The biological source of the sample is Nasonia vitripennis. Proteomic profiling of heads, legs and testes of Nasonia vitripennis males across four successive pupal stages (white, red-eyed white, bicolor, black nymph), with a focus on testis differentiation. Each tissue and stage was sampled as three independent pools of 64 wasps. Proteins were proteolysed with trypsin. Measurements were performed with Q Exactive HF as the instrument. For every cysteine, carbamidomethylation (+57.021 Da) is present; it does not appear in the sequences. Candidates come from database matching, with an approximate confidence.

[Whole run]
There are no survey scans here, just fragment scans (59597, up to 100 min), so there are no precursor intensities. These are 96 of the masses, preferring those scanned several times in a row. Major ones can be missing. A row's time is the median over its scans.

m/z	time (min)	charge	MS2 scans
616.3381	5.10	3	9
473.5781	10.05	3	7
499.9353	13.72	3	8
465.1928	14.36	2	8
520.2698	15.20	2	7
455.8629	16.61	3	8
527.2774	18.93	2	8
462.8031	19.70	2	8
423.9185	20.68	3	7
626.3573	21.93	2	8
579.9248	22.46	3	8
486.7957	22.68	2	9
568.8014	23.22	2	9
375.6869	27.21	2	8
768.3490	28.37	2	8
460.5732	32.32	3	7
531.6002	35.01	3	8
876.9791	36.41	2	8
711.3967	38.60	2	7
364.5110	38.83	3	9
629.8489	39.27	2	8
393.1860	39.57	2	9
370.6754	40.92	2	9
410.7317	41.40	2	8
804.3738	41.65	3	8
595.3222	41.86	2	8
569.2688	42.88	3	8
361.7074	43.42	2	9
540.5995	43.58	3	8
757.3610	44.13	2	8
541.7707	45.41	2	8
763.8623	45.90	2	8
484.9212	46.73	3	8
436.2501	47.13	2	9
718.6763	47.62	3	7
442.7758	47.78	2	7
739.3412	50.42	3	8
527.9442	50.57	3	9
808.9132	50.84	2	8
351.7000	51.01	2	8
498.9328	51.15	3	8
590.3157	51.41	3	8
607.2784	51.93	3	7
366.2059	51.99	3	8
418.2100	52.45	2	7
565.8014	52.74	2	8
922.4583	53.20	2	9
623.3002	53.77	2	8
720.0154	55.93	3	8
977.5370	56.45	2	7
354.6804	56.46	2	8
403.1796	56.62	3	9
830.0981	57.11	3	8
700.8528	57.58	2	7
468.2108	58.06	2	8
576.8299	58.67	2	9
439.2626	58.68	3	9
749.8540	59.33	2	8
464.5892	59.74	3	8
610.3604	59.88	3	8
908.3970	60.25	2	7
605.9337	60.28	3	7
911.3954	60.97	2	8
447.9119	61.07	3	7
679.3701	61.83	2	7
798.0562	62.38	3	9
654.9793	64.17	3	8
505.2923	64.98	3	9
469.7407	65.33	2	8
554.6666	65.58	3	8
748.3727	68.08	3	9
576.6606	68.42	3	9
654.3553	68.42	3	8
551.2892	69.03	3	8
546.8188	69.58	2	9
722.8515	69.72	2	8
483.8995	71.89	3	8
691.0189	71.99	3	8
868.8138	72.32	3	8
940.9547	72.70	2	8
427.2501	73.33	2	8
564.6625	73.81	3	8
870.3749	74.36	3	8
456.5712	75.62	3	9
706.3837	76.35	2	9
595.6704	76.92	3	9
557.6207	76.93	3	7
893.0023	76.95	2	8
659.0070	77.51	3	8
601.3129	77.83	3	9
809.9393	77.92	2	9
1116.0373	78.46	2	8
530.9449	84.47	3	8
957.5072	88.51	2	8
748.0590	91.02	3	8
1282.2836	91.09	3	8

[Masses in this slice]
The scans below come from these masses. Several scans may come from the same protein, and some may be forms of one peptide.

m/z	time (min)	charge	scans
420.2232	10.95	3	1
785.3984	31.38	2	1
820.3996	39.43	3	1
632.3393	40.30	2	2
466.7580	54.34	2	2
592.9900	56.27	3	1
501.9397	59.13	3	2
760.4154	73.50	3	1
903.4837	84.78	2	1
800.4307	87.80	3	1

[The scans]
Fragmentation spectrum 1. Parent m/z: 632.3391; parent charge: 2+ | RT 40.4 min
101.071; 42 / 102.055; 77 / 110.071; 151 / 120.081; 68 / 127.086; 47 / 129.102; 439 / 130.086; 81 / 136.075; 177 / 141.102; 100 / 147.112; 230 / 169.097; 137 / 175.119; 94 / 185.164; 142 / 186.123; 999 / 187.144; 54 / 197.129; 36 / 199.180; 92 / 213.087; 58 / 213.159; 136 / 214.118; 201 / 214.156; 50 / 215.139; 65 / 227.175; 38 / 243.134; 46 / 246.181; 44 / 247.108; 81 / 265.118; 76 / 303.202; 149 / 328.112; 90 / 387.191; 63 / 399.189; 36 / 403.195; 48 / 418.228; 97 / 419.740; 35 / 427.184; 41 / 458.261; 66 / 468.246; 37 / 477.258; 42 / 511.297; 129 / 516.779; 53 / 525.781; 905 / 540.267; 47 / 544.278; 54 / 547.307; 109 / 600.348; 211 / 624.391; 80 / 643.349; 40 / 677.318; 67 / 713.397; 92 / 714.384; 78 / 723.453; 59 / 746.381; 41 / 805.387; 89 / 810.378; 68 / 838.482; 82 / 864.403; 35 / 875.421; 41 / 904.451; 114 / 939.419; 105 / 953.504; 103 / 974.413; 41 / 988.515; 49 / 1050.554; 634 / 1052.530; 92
Peptide call: NVPDDVLHQVK
Confidence: confident
Peak identities:
imm Q: 101.071
imm H: 110.071
y1-H2O: 129.102
y1-NH3: 130.086
y1: 147.112
VL-CO internal: 185.164
a2: 186.123
VP internal: 197.129
PD internal: 213.087
VL internal: 213.159
b2: 214.118
y2: 246.181
PDD internal: 328.112
y7++: 419.740
VPDD internal: 427.184
y8-H2O++: 468.246
y8++: 477.258
y4: 511.297
y9-H2O++: 516.779
y9++: 525.781
PDDVL internal: 540.267
y5: 624.391
y6: 723.453
y7: 838.482
y8: 953.504
y9: 1050.554

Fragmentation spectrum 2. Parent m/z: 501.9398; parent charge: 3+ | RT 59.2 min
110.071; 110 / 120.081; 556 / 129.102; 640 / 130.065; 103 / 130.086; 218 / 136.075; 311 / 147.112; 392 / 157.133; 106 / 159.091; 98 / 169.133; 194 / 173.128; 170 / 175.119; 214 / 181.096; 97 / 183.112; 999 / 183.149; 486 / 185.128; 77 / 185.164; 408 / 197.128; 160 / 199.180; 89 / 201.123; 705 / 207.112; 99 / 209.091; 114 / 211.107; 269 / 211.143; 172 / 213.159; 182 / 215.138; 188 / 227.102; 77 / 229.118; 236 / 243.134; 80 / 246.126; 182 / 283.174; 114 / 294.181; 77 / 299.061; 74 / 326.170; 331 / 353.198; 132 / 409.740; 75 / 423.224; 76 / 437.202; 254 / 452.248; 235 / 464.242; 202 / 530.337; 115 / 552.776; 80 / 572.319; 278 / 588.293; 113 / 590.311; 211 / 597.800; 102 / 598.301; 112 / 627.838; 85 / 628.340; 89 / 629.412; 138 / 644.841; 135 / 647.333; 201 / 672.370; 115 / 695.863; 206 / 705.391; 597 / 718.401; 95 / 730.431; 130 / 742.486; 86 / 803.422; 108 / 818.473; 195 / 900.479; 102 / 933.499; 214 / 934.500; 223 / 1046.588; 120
Peptide call: LPVDDFVKGSDALK
Confidence: fairly confident
Peak identities:
imm F: 120.081
y1-H2O: 129.102
y1-NH3: 130.086
y1: 147.112
a2: 183.149
b2: 211.143
y13+++: 464.242
y6: 590.311
y11++: 597.800
y11++ M+1: 598.301
y12++: 647.333
y13++: 695.863
y7: 718.401

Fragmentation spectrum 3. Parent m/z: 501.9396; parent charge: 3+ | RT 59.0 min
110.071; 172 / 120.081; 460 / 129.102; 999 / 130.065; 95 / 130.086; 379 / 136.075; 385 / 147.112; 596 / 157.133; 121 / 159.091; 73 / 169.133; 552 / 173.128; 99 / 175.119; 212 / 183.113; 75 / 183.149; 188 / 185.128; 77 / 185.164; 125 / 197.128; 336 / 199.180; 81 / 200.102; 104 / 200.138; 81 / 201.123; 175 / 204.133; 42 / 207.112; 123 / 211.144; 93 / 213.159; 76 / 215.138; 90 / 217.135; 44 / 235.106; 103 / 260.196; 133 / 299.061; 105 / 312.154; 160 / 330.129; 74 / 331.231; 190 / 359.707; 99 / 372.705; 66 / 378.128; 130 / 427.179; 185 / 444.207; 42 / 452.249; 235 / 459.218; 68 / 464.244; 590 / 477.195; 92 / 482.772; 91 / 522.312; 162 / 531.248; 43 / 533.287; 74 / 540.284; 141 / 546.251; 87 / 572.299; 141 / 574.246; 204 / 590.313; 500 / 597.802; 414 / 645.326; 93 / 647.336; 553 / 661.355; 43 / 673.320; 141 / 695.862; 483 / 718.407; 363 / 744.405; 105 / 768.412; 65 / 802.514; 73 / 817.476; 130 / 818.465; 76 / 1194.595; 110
The same precursor as scan 2 and at about the same time. The peaks in common include that scan's b2, y1, y6, y7, y11++, y12++, y13++ and y13+++.
Peptide call: LPVDDFVKGSDALK
Confidence: confident
Peak identities:
imm F: 120.081
y1-H2O: 129.102
y1-NH3: 130.086
y1: 147.112
AL-CO internal: 157.133
PV-CO internal: 169.133
a2: 183.149
AL internal: 185.128
PV internal: 197.128
b2: 211.144
y2: 260.196
PVD internal: 312.154
VDD internal: 330.129
y3: 331.231
y7++: 359.707
DDF internal: 378.128
PVDD internal: 427.179
y13+++: 464.244
VDDF internal: 477.195
y9++: 482.772
y5: 533.287
y10++: 540.284
y6-H2O: 572.299
PVDDF internal: 574.246
y6: 590.313
y11++: 597.802
y12++: 647.336
PVDDFV internal: 673.320
y13++: 695.862
y7: 718.407
y8: 817.476
y11: 1194.595

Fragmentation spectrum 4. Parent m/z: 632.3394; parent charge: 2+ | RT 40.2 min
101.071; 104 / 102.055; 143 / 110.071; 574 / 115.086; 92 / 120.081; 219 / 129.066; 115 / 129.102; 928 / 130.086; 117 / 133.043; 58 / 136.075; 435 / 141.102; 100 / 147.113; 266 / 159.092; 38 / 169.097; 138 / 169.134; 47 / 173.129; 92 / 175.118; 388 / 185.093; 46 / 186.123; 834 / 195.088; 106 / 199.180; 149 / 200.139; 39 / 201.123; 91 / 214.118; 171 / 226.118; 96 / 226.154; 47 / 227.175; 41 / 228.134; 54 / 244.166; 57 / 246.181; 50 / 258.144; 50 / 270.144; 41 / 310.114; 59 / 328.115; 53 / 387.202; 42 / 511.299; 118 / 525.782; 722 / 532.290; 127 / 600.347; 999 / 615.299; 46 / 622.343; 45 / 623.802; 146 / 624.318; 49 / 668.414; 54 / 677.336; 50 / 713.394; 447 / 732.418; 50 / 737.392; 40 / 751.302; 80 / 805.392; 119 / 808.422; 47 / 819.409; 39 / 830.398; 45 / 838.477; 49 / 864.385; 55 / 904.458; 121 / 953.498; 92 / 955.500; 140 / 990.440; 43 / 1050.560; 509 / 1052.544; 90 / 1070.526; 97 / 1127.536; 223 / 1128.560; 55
Same precursor as scan 1 and at about the same time. The peaks in common include scan 1's b2, y1, y2, y4, y7, y8, y9 and y9++.
Peptide call: NVPDDVLHQVK
Confidence: confident
Peak identities:
imm Q: 101.071
imm H: 110.071
y1-H2O: 129.102
y1-NH3: 130.086
y1: 147.113
a2: 186.123
b2: 214.118
y2: 246.181
PDD internal: 328.115
y4: 511.299
y9++: 525.782
y7: 838.477
y8: 953.498
y9: 1050.560
Probable co-eluting peptide: HGDFATSFVQR [z=2] - y1 175.118, b2 195.088, b3 310.114, y6 737.392, y8 955.500, y9 1070.526

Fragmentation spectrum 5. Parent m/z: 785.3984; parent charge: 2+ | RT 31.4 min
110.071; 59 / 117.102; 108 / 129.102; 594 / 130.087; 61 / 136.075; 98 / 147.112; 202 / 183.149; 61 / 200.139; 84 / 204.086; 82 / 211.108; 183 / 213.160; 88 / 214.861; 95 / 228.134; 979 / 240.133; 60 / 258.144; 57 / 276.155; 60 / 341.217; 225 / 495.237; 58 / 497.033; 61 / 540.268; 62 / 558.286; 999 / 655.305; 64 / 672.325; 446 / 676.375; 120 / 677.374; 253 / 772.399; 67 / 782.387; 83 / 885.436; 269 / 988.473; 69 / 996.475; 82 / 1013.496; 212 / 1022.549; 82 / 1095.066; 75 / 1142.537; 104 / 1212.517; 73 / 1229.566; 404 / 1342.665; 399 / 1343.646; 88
Peptide call: VQLSEQNVNPGQEK
Confidence: confident
Peak identities:
y1-H2O: 129.102
y1-NH3: 130.087
y1: 147.112
a2: 200.139
b2-NH3: 211.108
b2: 228.134
y2-H2O: 258.144
y2: 276.155
b3: 341.217
b5-NH3: 540.268
y5: 558.286
y6-NH3: 655.305
y6: 672.325
y8: 885.436
y9-NH3: 996.475
y9: 1013.496
y10: 1142.537
y11: 1229.566
y12: 1342.665

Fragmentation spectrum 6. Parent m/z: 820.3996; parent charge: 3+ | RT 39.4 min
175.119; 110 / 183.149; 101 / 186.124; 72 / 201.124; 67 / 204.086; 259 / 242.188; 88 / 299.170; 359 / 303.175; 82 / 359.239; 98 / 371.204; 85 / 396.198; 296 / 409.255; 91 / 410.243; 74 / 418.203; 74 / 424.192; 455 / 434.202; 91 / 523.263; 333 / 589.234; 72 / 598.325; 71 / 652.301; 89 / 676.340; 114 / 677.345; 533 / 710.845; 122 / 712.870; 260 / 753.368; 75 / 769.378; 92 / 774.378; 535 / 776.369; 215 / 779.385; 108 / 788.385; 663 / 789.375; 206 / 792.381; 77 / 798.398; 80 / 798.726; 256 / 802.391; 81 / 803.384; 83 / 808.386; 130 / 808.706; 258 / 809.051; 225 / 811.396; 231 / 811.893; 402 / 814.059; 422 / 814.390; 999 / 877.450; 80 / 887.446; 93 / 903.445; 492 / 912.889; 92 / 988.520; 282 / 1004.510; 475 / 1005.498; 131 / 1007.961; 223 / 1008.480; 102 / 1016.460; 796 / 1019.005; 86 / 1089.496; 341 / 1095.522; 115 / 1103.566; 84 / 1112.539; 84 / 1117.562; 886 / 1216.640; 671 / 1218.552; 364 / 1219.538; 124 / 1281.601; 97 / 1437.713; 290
Peptide call: QGLKPGACQTAKEWEQVEERN via the M+1 peak
Confidence: fairly confident
Peak identities:
b3: 299.170
b4-H2O: 409.255
b4-NH3: 410.243
y3: 418.203
b13-H2O++: 676.340
b14-H2O++: 769.378
y6: 774.378
parent-H2O+++: 814.059
parent-NH3+++: 814.390
y17-NH3++: 1007.961
y17++: 1016.460
y8: 1089.496
b11-NH3: 1095.522
b11: 1112.539
y9: 1218.552

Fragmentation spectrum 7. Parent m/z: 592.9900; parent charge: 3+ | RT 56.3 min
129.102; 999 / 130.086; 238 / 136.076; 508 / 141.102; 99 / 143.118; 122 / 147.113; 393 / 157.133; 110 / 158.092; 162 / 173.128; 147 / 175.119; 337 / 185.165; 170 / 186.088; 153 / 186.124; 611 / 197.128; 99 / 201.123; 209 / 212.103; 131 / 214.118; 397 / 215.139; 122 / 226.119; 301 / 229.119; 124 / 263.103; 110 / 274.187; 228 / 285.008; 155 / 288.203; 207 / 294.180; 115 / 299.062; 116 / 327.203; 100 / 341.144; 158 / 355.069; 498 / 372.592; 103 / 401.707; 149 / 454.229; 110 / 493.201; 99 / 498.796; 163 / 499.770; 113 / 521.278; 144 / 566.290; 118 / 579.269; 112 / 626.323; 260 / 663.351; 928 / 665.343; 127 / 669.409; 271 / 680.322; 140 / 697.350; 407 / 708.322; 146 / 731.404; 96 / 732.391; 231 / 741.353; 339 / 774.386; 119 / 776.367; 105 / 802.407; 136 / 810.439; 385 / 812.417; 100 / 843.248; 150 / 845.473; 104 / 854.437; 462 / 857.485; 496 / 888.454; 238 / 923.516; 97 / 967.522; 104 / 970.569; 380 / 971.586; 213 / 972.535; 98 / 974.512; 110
Peptide call: DLKPENILLDGEGHVK
Confidence: fairly confident
Peak identities:
y1-H2O: 129.102
y1-NH3: 130.086
y1: 147.113
a2: 201.123
b2: 229.119
y6: 626.323
b6-NH3: 680.322
b6: 697.350
y7: 741.353
b7: 810.439
y8: 854.437
b8: 923.516
y9: 967.522
Probable co-eluting peptide: PNEITIDDLR [z=2] - y1 175.119, b2 212.103, y2 288.203, b3 341.144, b4 454.229, y6 732.391, y7 845.473, y8 974.512

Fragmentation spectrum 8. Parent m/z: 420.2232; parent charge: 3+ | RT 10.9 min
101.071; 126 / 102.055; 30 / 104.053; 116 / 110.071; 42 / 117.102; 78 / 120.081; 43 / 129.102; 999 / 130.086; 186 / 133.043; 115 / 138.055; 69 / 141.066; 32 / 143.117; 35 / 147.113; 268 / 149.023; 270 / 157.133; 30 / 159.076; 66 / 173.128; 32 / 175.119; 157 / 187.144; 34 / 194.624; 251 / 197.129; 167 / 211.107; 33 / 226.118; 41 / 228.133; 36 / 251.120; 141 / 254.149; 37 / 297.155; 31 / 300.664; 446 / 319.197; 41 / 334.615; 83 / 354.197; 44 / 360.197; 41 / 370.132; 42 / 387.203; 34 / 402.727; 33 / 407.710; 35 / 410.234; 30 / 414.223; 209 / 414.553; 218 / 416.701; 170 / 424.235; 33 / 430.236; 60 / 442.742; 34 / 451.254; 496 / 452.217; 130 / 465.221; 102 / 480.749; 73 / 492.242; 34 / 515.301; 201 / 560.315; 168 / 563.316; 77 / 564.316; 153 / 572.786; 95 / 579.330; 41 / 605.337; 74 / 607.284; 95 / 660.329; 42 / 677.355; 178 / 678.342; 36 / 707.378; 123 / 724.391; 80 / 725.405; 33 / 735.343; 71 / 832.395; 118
Peptide call: QGLKPGACQTAK
Confidence: confident
Peak identities:
a1: 101.071
y1-H2O: 129.102
y1-NH3: 130.086
imm C(cam): 133.043
y1: 147.113
PGA internal: 226.118
b5-NH3++: 254.149
y3: 319.197
b4-NH3: 410.234
parent-H2O+++: 414.223
y8++: 416.701
y9++: 480.749
b6-NH3: 564.316
y5: 607.284
y7: 735.343
y8: 832.395

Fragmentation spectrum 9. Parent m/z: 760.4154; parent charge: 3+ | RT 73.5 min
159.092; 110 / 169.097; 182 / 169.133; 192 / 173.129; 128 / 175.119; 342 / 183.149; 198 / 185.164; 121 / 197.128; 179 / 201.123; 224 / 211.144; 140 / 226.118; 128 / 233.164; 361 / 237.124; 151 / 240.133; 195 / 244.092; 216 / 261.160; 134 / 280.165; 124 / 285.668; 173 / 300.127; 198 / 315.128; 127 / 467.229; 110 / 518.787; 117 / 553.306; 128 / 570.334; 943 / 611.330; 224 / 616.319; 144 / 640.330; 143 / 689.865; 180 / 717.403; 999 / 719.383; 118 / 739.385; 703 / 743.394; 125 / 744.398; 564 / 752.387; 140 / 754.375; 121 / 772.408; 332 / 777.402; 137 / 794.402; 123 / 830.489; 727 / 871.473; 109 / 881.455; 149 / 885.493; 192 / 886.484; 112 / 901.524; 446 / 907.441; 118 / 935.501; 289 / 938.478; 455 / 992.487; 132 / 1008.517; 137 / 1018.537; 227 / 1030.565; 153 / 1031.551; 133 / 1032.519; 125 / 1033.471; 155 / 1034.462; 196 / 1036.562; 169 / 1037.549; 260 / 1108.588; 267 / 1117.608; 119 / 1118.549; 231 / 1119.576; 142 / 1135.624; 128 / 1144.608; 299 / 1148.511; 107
Peptide call: FVNHLQPVTVNEAIFPQVAR
Confidence: confident
Peak identities:
PV-CO internal: 169.133
VT-CO internal: 173.129
y1: 175.119
PV internal: 197.128
VT internal: 201.123
QP internal: 226.118
IF-CO internal: 233.164
NE internal: 244.092
IF internal: 261.160
y5++: 285.668
NEA internal: 315.128
b9++: 518.787
y5-NH3: 553.306
y5: 570.334
b5: 611.330
PVTVNE internal: 640.330
b12++: 689.865
y6: 717.403
b6: 739.385
y7: 830.489
y8: 901.524
b8: 935.501
b9-H2O: 1018.537
y9: 1030.565
b9: 1036.562
b10-H2O: 1117.608
b10: 1135.624
y10: 1144.608

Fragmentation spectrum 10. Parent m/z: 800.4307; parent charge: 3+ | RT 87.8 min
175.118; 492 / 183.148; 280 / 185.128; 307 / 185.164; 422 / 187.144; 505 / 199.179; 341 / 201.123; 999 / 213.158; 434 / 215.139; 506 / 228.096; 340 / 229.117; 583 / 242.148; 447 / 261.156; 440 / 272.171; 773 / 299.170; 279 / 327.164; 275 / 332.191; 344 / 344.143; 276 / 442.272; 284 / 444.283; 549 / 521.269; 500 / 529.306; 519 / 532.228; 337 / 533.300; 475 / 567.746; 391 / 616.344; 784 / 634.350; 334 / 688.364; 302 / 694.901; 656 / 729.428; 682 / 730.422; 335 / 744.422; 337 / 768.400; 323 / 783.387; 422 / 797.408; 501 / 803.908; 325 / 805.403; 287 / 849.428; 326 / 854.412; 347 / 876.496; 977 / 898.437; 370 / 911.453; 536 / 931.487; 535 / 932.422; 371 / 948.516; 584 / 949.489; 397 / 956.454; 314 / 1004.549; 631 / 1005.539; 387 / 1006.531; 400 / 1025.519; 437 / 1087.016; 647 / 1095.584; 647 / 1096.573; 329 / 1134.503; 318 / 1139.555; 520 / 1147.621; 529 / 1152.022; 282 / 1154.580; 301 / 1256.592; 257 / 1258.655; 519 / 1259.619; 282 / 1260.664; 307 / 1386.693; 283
Peptide call: SASVLALAATQQYFFLQEVANK
Confidence: fairly confident
Peak identities:
b3-H2O: 228.096
y2: 261.156
b4-H2O: 327.164
y3: 332.191
b6: 529.306
y6: 688.364
y8-NH3: 931.487
y8: 948.516
y9: 1095.584
y21-H2O++: 1147.621
y10: 1258.655
y11: 1386.693

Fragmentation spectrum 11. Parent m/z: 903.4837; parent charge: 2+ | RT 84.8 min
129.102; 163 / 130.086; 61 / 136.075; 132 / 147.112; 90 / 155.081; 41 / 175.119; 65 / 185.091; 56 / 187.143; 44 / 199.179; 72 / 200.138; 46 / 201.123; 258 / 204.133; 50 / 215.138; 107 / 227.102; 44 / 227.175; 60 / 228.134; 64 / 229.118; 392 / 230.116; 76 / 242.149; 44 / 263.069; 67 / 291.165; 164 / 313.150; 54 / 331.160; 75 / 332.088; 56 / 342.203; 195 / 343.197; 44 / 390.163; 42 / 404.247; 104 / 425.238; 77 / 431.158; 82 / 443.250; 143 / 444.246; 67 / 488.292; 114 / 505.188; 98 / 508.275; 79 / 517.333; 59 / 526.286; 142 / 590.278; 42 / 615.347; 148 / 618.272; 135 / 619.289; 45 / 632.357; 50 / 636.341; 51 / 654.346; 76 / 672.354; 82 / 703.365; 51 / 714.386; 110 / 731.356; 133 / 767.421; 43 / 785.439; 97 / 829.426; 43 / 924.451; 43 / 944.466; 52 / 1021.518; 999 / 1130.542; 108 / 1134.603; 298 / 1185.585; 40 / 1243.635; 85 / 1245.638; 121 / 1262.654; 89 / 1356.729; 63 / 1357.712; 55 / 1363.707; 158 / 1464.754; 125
Peptide call: DLLTTQLPYEDIISGK
Confidence: confident
Peak identities:
y1-H2O: 129.102
y1-NH3: 130.086
imm Y: 136.075
y1: 147.112
LT-CO internal: 187.143
LL-CO internal: 199.179
a2: 201.123
y2: 204.133
LT internal: 215.138
LL internal: 227.175
b2: 229.118
QL internal: 242.149
y3: 291.165
TTQ-H2O internal: 313.150
TTQ internal: 331.160
b3: 342.203
TQL internal: 343.197
PYE internal: 390.163
y4: 404.247
b4-H2O: 425.238
b4: 443.250
LTTQ internal: 444.246
PYED internal: 505.188
y5: 517.333
b5-H2O: 526.286
PYEDI internal: 618.272
y6: 632.357
b6-H2O: 654.346
b6: 672.354
PYEDII internal: 731.356
b7-H2O: 767.421
b7: 785.439
y9: 1021.518
y10: 1134.603
y11-NH3: 1245.638
y11: 1262.654
y12: 1363.707
y13: 1464.754

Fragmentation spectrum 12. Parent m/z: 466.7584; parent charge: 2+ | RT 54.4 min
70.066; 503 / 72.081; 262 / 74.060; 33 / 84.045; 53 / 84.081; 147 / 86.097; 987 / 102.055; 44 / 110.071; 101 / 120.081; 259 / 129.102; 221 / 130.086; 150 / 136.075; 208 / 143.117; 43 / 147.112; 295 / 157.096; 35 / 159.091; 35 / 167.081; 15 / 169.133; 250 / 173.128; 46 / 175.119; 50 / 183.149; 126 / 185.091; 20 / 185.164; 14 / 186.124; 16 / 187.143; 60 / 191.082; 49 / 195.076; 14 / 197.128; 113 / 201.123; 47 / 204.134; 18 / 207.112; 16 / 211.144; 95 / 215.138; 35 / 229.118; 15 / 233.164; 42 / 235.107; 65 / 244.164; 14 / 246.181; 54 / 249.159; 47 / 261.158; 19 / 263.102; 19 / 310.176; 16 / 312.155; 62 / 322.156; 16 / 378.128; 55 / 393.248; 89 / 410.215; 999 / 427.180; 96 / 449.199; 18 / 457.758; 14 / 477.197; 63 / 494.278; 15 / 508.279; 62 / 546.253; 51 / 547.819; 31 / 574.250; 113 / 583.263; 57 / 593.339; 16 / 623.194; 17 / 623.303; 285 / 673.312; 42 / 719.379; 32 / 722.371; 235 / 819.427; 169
Compared with scan 3, the neutral mass is about 571.29 Da lighter. Shared peaks include that scan's b2 and y1. Moved by the same mass, divided by the ion's charge: scan 3's y8 to 246.181 (y2 here), y11 to 623.303 (y5 here), y11++ to 312.155 (y5++ here), y13++ to 410.215 (y7++ here).
Peptide call: LPVDDFVK
Confidence: confident
Peak identities:
imm P: 70.066
imm V: 72.081
imm K-NH3: 84.081
imm L/I: 86.097
imm F: 120.081
y1-H2O: 129.102
y1-NH3: 130.086
y1: 147.112
PV-CO internal: 169.133
a2: 183.149
PV internal: 197.128
b2: 211.144
DF-CO internal: 235.107
y2: 246.181
DF internal: 263.102
y5++: 312.155
DDF internal: 378.128
y3: 393.248
y7++: 410.215
PVDD internal: 427.180
VDDF internal: 477.197
y4: 508.279
PVDDF internal: 574.250
y5: 623.303
y6: 722.371
y7: 819.427

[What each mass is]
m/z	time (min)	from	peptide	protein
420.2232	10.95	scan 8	QGLKPGACQTAK	Dipeptidase (A0A7M7QBC7)
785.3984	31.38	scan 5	VQLSEQNVNPGQEK	Ribosomal protein S6 kinase (A0A7M7QND0)
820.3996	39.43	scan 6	QGLKPGACQTAKEWEQVEERN via the M+1 peak	Dipeptidase (A0A7M7QBC7)
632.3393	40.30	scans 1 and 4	NVPDDVLHQVK	Dipeptidase (A0A7M7QBC7)
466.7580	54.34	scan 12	LPVDDFVK	Dipeptidase (A0A7M7QBC7)
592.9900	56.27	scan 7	DLKPENILLDGEGHVK	Ribosomal protein S6 kinase (A0A7M7QND0)
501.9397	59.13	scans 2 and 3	LPVDDFVKGSDALK	Dipeptidase (A0A7M7QBC7)
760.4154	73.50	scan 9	FVNHLQPVTVNEAIFPQVAR	N-terminal kinase-like protein (A0A7M7H5X0)
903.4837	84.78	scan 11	DLLTTQLPYEDIISGK	Dipeptidase (A0A7M7QBC7)
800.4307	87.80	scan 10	SASVLALAATQQYFFLQEVANK	N-terminal kinase-like protein (A0A7M7H5X0)

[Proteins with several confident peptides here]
- Scans 1, 2, 3, 4, 6, 8, 11 and 12: 6 peptides of Dipeptidase (100113490, A0A7M7QBC7). These scans cover residues 31-44, 269-279, 387-402 and 411-431 of its 431 residues.
- Scans 5 and 7: 2 peptides of Ribosomal protein S6 kinase (A0A7M7QND0). These scans cover residues 57-70 and 203-218 of its 510 residues.
- Scans 9 and 10: 2 peptides of N-terminal kinase-like protein (A0A7M7H5X0). These scans cover residues 387-406 and 496-517 of its 803 residues.